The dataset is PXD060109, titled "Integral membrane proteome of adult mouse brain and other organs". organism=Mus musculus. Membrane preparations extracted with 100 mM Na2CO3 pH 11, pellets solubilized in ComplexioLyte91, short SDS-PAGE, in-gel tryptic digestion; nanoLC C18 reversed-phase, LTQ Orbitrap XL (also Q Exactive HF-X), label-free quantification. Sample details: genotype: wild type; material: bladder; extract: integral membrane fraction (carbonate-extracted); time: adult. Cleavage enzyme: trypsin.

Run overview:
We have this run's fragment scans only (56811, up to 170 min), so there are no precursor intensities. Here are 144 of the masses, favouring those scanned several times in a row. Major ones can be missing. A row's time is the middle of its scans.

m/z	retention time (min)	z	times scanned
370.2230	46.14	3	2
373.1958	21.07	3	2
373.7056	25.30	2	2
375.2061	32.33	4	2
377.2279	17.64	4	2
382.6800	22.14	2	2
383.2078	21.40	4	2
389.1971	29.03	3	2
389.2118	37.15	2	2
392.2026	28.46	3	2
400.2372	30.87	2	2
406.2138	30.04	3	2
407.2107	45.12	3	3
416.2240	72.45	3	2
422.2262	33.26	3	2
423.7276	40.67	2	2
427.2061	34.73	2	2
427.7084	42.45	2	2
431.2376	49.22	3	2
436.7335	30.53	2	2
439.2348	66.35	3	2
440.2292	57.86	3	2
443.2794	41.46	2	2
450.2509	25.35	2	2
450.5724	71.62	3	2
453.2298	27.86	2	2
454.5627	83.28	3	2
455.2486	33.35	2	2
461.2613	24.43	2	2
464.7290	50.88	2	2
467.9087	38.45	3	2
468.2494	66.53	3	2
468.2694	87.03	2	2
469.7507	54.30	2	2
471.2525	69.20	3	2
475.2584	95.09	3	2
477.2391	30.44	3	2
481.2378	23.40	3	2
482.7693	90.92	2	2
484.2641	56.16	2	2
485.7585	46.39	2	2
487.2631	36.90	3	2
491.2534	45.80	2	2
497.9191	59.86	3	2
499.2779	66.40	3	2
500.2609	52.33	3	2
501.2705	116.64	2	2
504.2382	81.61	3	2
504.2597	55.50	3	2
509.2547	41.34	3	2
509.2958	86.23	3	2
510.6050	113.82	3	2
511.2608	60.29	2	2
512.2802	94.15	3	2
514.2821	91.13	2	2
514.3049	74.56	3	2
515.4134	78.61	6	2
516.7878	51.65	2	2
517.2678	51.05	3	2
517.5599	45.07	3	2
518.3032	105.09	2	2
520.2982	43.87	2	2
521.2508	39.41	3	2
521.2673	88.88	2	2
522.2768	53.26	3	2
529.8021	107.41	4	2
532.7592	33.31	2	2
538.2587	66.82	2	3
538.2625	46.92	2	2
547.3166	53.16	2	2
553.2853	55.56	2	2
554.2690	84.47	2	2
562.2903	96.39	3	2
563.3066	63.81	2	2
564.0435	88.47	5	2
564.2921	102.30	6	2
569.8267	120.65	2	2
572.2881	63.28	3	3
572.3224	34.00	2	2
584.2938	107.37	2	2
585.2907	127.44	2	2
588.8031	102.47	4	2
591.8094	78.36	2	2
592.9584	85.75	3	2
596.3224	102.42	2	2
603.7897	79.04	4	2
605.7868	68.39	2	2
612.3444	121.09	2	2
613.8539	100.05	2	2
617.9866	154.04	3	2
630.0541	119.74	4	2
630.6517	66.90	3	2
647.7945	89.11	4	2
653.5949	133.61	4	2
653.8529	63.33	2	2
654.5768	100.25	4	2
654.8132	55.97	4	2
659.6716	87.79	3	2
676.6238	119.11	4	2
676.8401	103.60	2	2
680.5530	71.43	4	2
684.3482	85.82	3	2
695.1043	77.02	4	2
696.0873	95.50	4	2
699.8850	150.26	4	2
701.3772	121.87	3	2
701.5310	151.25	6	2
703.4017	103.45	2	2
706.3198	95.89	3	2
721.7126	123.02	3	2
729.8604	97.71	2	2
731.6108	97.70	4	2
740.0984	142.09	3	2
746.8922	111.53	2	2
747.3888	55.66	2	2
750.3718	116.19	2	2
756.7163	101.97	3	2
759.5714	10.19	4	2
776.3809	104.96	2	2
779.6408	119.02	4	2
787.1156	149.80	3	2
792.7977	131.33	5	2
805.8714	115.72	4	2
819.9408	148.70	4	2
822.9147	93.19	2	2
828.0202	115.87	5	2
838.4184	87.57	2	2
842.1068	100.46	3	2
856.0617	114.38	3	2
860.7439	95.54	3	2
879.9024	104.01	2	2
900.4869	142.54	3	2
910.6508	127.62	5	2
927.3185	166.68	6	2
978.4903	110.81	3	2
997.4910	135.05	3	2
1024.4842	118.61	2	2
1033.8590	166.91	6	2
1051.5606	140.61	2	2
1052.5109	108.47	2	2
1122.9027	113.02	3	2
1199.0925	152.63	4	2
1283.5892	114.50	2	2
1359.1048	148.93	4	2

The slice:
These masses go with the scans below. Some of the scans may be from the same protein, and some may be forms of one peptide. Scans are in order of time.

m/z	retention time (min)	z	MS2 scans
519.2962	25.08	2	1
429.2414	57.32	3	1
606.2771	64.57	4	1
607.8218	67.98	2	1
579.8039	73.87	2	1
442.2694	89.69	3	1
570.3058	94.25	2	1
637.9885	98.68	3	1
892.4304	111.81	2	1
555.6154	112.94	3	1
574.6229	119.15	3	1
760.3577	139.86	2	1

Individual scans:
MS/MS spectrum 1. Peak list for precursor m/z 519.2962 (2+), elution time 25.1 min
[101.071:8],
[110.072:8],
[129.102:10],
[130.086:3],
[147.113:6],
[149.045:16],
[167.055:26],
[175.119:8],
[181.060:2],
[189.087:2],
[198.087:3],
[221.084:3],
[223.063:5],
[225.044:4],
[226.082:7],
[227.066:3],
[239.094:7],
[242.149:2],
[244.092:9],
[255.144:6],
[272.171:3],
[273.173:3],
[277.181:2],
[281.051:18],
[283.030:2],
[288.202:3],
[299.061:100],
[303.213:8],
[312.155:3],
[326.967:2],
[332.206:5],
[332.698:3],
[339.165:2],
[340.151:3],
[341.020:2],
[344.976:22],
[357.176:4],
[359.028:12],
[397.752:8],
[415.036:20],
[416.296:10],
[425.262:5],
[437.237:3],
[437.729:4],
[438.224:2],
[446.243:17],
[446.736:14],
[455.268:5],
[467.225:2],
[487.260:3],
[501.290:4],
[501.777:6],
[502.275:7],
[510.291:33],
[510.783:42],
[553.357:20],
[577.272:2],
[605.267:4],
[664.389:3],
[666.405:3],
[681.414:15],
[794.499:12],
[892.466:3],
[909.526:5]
Peak annotations: 147.113 [y1] | 303.213 [y2] | 416.296 [y3] | 553.357 [y4] | 277.181 [y4++] | 681.414 [y5] | 794.499 [y6] | 397.752 [y6++] | 909.526 [y7] | 455.268 [y7++] | 244.092 [b2] | 357.176 [b3] | 446.243 [b7++] | 129.102 [y1-H2O] | 130.086 [y1-NH3] | 664.389 [y5-NH3] | 332.698 [y5-NH3++] | 226.082 [b2-H2O] | 227.066 [b2-NH3] | 339.165 [b3-H2O] | 340.151 [b3-NH3] | 467.225 [b4-H2O] | 605.267 [b5-NH3] | 437.237 [b7-H2O++] | 437.729 [b7-NH3++] | 101.071 [a1] | 510.291 [parent-H2O++] | 510.783 [parent-NH3++] | 242.149 [IQ internal] | 110.072 [immonium H]
Putative IDs:
- QDIQHLRK, probability 0.99

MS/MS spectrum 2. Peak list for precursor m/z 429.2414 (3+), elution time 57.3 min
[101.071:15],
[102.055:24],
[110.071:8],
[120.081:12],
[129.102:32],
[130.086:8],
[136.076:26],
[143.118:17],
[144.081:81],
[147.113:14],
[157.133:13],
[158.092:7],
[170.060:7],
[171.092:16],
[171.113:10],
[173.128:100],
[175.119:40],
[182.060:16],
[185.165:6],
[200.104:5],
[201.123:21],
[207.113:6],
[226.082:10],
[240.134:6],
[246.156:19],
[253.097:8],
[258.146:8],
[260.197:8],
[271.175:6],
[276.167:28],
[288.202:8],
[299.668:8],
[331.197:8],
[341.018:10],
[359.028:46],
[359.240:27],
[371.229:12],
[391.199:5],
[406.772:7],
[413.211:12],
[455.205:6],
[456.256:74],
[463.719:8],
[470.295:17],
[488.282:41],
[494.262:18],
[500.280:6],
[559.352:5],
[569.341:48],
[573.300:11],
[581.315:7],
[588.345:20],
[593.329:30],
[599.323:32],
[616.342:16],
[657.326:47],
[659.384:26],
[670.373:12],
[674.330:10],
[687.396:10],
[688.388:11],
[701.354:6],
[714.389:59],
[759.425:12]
Peak annotations: 175.119 [y1] | 246.156 [y2] | 359.240 [y3] | 488.282 [y4] | 616.342 [y5] | 258.146 [b2] | 371.229 [b3] | 470.295 [b4] | 670.373 [b6] | 158.092 [y1-NH3] | 299.668 [y5-H2O++] | 240.134 [b2-H2O] | 101.071 [immonium Q] | 102.055 [immonium E]
Putative IDs:
- KELVEAQELAR, probability 0.99

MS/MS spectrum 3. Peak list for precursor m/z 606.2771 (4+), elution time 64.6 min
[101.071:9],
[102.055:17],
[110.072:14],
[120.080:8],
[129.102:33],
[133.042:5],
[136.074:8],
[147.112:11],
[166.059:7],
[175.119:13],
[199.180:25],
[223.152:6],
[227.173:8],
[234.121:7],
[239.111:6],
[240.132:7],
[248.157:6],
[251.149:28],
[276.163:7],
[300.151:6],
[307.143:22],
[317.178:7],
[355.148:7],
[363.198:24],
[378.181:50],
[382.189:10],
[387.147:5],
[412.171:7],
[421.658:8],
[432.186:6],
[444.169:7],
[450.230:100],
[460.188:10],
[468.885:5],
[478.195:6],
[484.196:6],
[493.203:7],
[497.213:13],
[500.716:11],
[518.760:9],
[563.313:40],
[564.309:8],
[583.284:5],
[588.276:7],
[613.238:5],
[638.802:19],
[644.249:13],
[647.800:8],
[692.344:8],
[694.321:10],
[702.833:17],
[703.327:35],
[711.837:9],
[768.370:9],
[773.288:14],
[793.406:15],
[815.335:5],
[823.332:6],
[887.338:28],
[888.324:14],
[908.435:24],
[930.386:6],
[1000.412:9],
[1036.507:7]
Peak annotations: 175.119 [y1] | 276.163 [y2] | 363.198 [y3] | 450.230 [y4] | 563.313 [y5] | 692.344 [y6] | 793.406 [y7] | 908.435 [y8] | 1036.507 [y9] | 518.760 [y9++] | 583.284 [y10++] | 647.800 [y11++] | 711.837 [y12++] | 768.370 [y13++] | 251.149 [b2] | 382.189 [b3] | 497.213 [b4] | 644.249 [b5] | 773.288 [b6] | 387.147 [b6++] | 887.338 [b7] | 444.169 [b7++] | 1000.412 [b8] | 500.716 [b8++] | 815.335 [b13++] | 930.386 [b15++] | 638.802 [y11-H2O++] | 702.833 [y12-H2O++] | 703.327 [y12-NH3++] | 823.332 [b7-CH4SO] | 223.152 [a2] | 101.071 [immonium Q] | 102.055 [immonium E] | 110.072 [immonium H]
Putative IDs:
- LHMDM(+15.99)ENLQEEKDTEISSTR, probability 0.98

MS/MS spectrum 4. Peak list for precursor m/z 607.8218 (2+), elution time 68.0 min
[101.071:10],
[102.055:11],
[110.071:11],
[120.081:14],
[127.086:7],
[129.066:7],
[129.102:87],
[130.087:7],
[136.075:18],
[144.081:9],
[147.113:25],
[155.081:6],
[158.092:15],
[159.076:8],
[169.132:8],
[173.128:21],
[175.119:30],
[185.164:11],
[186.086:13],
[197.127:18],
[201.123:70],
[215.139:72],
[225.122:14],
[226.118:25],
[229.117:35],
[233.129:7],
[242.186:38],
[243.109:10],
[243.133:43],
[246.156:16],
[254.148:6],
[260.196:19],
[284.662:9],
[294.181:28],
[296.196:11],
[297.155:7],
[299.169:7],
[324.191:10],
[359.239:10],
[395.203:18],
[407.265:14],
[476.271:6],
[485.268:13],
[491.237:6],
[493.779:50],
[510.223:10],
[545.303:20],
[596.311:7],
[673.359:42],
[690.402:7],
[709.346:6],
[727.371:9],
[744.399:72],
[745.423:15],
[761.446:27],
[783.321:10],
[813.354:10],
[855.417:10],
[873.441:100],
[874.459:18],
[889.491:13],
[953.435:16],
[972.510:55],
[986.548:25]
Relative to scan 2, this peptide measures about 71.07 Da lighter. Recurring here: that scan's y1, y2 and y3.
Peak annotations: 175.119 [y1] | 246.156 [y2] | 359.239 [y3] | 545.303 [y4] | 673.359 [y5] | 744.399 [y6] | 873.441 [y7] | 972.510 [y8] | 243.133 [b2] | 158.092 [y1-NH3] | 727.371 [y6-NH3] | 225.122 [b2-H2O] | 324.191 [b3-H2O] | 102.055 [a1] | 215.139 [a2] | 101.071 [immonium Q]
Putative IDs:
- ELVEAQE(+57.02)LAR, probability 0.90

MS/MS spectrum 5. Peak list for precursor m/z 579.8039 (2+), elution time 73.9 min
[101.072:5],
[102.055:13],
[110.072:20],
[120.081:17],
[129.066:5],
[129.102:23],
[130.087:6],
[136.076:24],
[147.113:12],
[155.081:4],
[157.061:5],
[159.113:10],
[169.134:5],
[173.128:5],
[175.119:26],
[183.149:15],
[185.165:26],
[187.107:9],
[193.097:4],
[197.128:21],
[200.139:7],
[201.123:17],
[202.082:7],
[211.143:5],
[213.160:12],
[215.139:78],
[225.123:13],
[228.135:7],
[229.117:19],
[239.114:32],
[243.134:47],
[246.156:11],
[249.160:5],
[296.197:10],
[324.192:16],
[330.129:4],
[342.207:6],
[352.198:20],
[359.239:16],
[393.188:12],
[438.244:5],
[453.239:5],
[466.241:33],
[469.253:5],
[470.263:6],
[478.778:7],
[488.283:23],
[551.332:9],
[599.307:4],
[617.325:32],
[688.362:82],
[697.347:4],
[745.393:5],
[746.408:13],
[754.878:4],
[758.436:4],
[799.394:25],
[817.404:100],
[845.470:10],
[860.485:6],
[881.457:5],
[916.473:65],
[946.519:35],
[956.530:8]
Compared with scan 4, this peptide measures about 56.04 Da lighter. Shared peaks include that scan's b2, y1, y2 and y3. Moved by the same mass: scan 4's y5 to 617.325, y6 to 688.362, y7 to 817.404, y8 to 916.473.
Peak annotations: 175.119 [y1] | 246.156 [y2] | 359.239 [y3] | 488.283 [y4] | 617.325 [y5] | 688.362 [y6] | 817.404 [y7] | 916.473 [y8] | 243.134 [b2] | 799.394 [y7-H2O] | 225.123 [b2-H2O] | 324.192 [b3-H2O] | 102.055 [a1] | 215.139 [a2] | 185.165 [LV-CO internal] | 201.123 [VE-CO internal] | 213.160 [LV internal] | 229.117 [VE internal] | 330.129 [EAQ(+0.98) internal]
Putative IDs:
- ELVEAQ(+0.98)ELAR, probability 0.99

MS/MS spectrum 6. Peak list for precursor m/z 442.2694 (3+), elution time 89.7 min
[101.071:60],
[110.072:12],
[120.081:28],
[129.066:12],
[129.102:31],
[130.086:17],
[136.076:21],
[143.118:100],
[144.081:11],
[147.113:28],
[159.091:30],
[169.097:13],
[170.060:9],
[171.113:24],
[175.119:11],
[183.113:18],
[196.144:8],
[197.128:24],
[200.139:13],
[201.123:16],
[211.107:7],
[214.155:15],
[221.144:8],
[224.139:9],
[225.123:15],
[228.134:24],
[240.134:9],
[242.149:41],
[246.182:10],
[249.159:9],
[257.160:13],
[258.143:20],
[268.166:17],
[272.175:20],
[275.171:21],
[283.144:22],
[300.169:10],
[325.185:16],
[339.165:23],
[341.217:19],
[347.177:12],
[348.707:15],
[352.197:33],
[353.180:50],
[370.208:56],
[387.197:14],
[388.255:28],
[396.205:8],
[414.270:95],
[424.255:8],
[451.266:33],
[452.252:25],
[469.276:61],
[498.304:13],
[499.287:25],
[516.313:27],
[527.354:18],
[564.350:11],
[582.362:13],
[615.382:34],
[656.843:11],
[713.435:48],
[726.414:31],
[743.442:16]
Peak annotations: 147.113 [y1] | 275.171 [y2] | 388.255 [y3] | 516.313 [y4] | 615.382 [y5] | 743.442 [y6] | 242.149 [b2] | 370.208 [b3] | 469.276 [b4] | 582.362 [b5] | 129.102 [y1-H2O] | 130.086 [y1-NH3] | 257.160 [y2-H2O] | 258.143 [y2-NH3] | 498.304 [y4-H2O] | 499.287 [y4-NH3] | 726.414 [y6-NH3] | 224.139 [b2-H2O] | 225.123 [b2-NH3] | 352.197 [b3-H2O] | 353.180 [b3-NH3] | 451.266 [b4-H2O] | 452.252 [b4-NH3] | 564.350 [b5-H2O] | 101.071 [a1] | 214.155 [a2] | 200.139 [QV-CO internal] | 228.134 [QV internal] | 341.217 [IQV internal]
Putative IDs:
- QIQVLQVQLQK, probability 0.99

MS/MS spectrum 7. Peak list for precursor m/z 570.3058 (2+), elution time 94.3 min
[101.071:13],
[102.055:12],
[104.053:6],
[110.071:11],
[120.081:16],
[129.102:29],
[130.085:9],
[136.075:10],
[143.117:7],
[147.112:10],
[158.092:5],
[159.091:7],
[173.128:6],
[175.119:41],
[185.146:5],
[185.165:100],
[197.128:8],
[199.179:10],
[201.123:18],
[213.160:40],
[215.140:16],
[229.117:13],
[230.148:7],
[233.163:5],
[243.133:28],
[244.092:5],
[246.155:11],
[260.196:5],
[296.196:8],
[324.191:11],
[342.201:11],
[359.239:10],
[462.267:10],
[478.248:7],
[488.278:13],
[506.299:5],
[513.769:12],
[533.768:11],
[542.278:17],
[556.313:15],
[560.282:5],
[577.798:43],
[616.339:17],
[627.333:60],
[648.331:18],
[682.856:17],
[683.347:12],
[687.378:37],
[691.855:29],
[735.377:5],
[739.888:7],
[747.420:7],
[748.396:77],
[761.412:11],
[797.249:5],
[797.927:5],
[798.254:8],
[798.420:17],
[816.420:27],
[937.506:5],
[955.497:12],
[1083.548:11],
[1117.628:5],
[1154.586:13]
Compared with scan 4, this peptide measures about 75.03 Da lighter. The peaks in common include that scan's b2, y1, y2 and y3.
Peak annotations: 175.119 [y1] | 246.155 [y2] | 359.239 [y3] | 488.278 [y4] | 616.339 [y5] | 687.378 [y6] | 243.133 [b2] | 342.201 [b3] | 158.092 [y1-NH3] | 324.191 [b3-H2O] | 102.055 [a1] | 215.140 [a2] | 101.071 [immonium Q]
Putative IDs:
- ELVE(-18.01)AQELAR, probability 0.85
- another sequence or form, probability 0.15

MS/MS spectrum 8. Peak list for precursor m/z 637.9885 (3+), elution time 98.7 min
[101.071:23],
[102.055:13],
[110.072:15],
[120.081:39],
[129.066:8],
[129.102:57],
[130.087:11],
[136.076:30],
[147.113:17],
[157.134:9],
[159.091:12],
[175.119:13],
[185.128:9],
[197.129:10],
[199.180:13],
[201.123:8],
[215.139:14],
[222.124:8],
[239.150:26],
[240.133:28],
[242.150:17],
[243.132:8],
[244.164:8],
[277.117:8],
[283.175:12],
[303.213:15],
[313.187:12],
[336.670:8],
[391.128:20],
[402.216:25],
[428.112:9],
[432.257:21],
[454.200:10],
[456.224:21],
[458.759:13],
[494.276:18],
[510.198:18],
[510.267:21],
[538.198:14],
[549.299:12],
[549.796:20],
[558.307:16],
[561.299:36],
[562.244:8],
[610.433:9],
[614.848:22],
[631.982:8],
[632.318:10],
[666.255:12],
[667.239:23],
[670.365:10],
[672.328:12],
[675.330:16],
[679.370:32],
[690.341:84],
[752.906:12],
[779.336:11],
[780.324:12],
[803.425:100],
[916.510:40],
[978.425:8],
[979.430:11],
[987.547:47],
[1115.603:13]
Peak annotations: 147.113 [y1] | 303.213 [y2] | 432.257 [y3] | 561.299 [y4] | 690.341 [y5] | 803.425 [y6] | 402.216 [y6++] | 916.510 [y7] | 458.759 [y7++] | 987.547 [y8] | 494.276 [y8++] | 1115.603 [y9] | 558.307 [y9++] | 614.848 [y10++] | 679.370 [y11++] | 752.906 [y12++] | 129.102 [y1-H2O] | 130.087 [y1-NH3] | 672.328 [y5-H2O] | 336.670 [y5-H2O++] | 549.299 [y9-H2O++] | 549.796 [y9-NH3++] | 670.365 [y11-H2O++] | 239.150 [b2-H2O] | 240.133 [b2-NH3] | 120.081 [b2-H2O++] | 391.128 [b3-NH3] | 538.198 [b4-NH3] | 666.255 [b5-H2O] | 667.239 [b5-NH3] | 779.336 [b6-H2O] | 780.324 [b6-NH3] | 454.200 [b7-H2O++] | 101.071 [a1] | 631.982 [parent-H2O+++] | 632.318 [parent-NH3+++] | 157.134 [AL-CO internal] | 185.128 [AL internal] | 215.139 [EL-CO internal] | 242.150 [LQ internal] | 243.132 [EL internal] | 277.117 [FE internal] | 313.187 [LQA internal] | 428.112 [C(+47.98)FE internal] | 102.055 [immonium E]
Putative IDs:
- QKC(+47.98)FELQALLEEERK, probability 0.90

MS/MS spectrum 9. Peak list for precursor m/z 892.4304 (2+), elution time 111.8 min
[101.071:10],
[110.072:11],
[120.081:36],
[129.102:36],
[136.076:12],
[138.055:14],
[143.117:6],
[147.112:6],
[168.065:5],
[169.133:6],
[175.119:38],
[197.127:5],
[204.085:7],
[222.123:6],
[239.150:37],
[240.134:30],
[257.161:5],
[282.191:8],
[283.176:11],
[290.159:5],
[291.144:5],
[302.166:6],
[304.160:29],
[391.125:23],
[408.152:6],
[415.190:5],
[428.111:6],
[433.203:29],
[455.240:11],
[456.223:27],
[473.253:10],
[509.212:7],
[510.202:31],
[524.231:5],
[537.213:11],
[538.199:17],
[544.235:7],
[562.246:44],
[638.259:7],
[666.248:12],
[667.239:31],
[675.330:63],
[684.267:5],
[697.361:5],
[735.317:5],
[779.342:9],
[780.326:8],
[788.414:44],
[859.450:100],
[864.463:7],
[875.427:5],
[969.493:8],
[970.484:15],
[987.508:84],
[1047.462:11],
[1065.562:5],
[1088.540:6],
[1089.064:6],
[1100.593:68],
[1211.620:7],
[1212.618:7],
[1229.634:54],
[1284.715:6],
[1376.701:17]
Against scan 8, this peptide measures about 128.10 Da lighter. Shifted by that mass: scan 8's y2 to 175.119 (y1 here), y3 to 304.160 (y2 here), y4 to 433.203 (y3 here), y5 to 562.246 (y4 here), y6 to 675.330 (y5 here).
Peak annotations: 175.119 [y1] | 304.160 [y2] | 433.203 [y3] | 562.246 [y4] | 675.330 [y5] | 788.414 [y6] | 859.450 [y7] | 987.508 [y8] | 1100.593 [y9] | 1229.634 [y10] | 1376.701 [y11] | 257.161 [b2] | 408.152 [b3] | 684.267 [b5] | 415.190 [y3-H2O] | 544.235 [y4-H2O] | 969.493 [y8-H2O] | 970.484 [y8-NH3] | 1211.620 [y10-H2O] | 1212.618 [y10-NH3] | 239.150 [b2-H2O] | 240.134 [b2-NH3] | 391.125 [b3-NH3] | 537.213 [b4-H2O] | 538.199 [b4-NH3] | 666.248 [b5-H2O] | 667.239 [b5-NH3] | 779.342 [b6-H2O] | 780.326 [b6-NH3] | 101.071 [a1] | 428.111 [C(+47.98)FE internal] | 120.081 [immonium F]
Putative IDs:
- QKC(+47.98)FELQALLEEER, probability 0.90

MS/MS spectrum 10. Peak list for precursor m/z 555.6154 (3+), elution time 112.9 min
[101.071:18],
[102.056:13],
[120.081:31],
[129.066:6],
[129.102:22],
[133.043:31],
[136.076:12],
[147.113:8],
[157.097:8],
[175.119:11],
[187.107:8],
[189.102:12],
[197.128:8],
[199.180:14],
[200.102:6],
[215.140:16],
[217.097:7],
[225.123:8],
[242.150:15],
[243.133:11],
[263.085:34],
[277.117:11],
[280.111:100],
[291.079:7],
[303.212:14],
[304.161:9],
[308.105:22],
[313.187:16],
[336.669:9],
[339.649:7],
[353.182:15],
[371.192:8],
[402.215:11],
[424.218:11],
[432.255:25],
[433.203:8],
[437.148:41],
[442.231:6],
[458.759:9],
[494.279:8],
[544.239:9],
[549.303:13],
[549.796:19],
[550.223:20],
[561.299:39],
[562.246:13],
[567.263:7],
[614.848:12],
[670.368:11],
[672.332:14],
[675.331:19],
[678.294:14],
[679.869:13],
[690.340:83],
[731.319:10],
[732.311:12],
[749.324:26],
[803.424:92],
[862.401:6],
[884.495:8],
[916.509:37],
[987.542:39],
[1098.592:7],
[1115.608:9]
Compared with scan 8, the neutral mass is about 247.12 Da lighter. The peaks in common include scan 8's y6, y6++, y7, y7++, y8, y8++, y9 and y10++.
Peak annotations: 147.113 [y1] | 303.212 [y2] | 432.255 [y3] | 561.299 [y4] | 690.340 [y5] | 803.424 [y6] | 402.215 [y6++] | 916.509 [y7] | 458.759 [y7++] | 987.542 [y8] | 494.279 [y8++] | 1115.608 [y9] | 614.848 [y10++] | 308.105 [b2] | 437.148 [b3] | 678.294 [b5] | 749.324 [b6] | 862.401 [b7] | 129.102 [y1-H2O] | 672.332 [y5-H2O] | 336.669 [y5-H2O++] | 549.303 [y9-H2O++] | 549.796 [y9-NH3++] | 670.368 [y11-H2O++] | 731.319 [b6-H2O] | 133.043 [a1] | 280.111 [a2] | 200.102 [QA internal] | 215.140 [EL-CO internal] | 225.123 [EL-H2O internal] | 242.150 [LQ internal] | 243.133 [EL internal] | 277.117 [FE internal] | 313.187 [LQA internal] | 353.182 [ELQ-H2O internal] | 371.192 [ELQ internal] | 442.231 [ELQA internal] | 544.239 [EEER internal] | 101.071 [immonium Q] | 102.056 [immonium E] | 120.081 [immonium F]
Putative IDs:
- C(+57.02)FELQALLEEERK, probability 0.99

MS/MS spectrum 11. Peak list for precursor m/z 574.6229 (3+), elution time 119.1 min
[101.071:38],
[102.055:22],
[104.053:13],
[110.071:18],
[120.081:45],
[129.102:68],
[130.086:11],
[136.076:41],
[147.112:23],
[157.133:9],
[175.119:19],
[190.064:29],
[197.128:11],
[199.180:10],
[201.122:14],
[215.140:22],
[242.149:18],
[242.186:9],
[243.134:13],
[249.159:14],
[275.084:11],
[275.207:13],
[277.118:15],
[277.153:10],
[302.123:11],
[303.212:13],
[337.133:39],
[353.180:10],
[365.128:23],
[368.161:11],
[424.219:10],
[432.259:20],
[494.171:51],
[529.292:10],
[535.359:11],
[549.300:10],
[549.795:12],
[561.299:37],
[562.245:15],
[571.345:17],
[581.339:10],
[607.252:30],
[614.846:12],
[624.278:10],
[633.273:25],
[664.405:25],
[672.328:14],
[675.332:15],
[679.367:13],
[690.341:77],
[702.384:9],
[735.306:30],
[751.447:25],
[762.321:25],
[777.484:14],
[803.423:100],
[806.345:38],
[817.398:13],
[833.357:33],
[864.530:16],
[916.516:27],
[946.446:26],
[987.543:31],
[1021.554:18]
Against scan 10, the neutral mass is about 57.02 Da heavier. The peaks in common include that scan's y2, y3, y4, y5, y6, y7, y8 and y10++. Moved by the same mass: scan 10's b2 to 365.128, b3 to 494.171, b5 to 735.306, b6 to 806.345.
Peak annotations: 147.112 [y1] | 303.212 [y2] | 432.259 [y3] | 561.299 [y4] | 690.341 [y5] | 803.423 [y6] | 916.516 [y7] | 987.543 [y8] | 614.846 [y10++] | 679.367 [y11++] | 365.128 [b2] | 494.171 [b3] | 607.252 [b4] | 735.306 [b5] | 806.345 [b6] | 129.102 [y1-H2O] | 130.086 [y1-NH3] | 672.328 [y5-H2O] | 549.300 [y9-H2O++] | 549.795 [y9-NH3++] | 190.064 [a1] | 337.133 [a2] | 215.140 [EL-CO internal] | 242.149 [LQ internal] | 243.134 [EL internal] | 277.118 [FE internal] | 101.071 [immonium Q] | 102.055 [immonium E] | 120.081 [immonium F]
Putative IDs:
- (+57.02)-C(+57.02)FELQALLEEERK, probability 0.75
- another sequence or form, probability 0.25

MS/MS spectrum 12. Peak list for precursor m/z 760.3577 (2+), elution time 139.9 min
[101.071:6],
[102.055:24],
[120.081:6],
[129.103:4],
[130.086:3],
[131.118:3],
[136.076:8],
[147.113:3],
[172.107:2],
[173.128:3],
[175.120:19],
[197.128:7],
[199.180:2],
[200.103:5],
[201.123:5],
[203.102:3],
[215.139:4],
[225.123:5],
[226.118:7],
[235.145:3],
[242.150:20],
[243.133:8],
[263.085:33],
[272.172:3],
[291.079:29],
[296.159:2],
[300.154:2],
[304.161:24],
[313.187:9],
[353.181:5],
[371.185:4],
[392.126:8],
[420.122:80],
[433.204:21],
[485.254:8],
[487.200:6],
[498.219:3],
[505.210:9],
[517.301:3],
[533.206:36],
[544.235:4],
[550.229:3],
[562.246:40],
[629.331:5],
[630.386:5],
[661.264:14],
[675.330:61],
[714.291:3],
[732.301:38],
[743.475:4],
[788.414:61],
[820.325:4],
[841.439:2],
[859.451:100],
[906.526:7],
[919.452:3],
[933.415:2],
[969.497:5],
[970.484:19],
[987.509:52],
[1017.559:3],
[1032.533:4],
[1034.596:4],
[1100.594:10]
Relative to scan 9, this peptide measures about 264.15 Da lighter. The peaks in common include scan 9's y2, y3, y4, y5, y6, y7, y8 and y9. Moved by the same mass: that scan's b5 to 420.122 (b3 here).
Peak annotations: 175.120 [y1] | 304.161 [y2] | 433.204 [y3] | 562.246 [y4] | 675.330 [y5] | 788.414 [y6] | 859.451 [y7] | 987.509 [y8] | 1100.594 [y9] | 291.079 [b2] | 420.122 [b3] | 533.206 [b4] | 661.264 [b5] | 732.301 [b6] | 544.235 [y4-H2O] | 841.439 [y7-H2O] | 969.497 [y8-H2O] | 970.484 [y8-NH3] | 485.254 [y8-H2O++] | 714.291 [b6-H2O] | 263.085 [a2] | 392.126 [a3] | 505.210 [a4] | 172.107 [QA-CO internal] | 200.103 [QA internal] | 215.139 [EL-CO internal] | 225.123 [EL-H2O internal] | 242.150 [LQ internal] | 243.133 [EL internal] | 313.187 [LQA internal] | 101.071 [immonium Q] | 102.055 [immonium E] | 120.081 [immonium F]
Putative IDs:
- C(+39.99)FELQALLEEER, probability 0.75
- another sequence or form, probability 0.25

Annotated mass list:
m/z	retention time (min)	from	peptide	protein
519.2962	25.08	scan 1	QDIQHLRK	Slmap
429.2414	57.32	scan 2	KELVEAQELAR	Slmap
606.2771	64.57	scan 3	LHMDM(+15.99)ENLQEEKDTEISSTR	Slmap
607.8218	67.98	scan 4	ELVEAQE(+57.02)LAR	Slmap
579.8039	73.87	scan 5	ELVEAQ(+0.98)ELAR	Slmap
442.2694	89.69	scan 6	QIQVLQVQLQK	Slmap
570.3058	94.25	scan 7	ELVE(-18.01)AQELAR	Slmap
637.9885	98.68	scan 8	QKC(+47.98)FELQALLEEERK	Slmap
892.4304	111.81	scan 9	QKC(+47.98)FELQALLEEER	Slmap
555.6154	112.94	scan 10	C(+57.02)FELQALLEEERK	Slmap
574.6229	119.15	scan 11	(+57.02)-C(+57.02)FELQALLEEERK (uncertain)	Slmap, if the peptide is right
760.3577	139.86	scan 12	C(+39.99)FELQALLEEER (uncertain)	Slmap, if the peptide is right

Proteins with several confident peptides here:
- Scans 1, 2, 3, 4, 5, 6, 7, 8, 9 and 10: 8 peptides of Sarcolemmal membrane-associated protein (Slmap, Q3URD3). These scans cover residues 514-531, 535-549 and 561-591 of its 845 residues. Scans 11 and 12 may belong here too.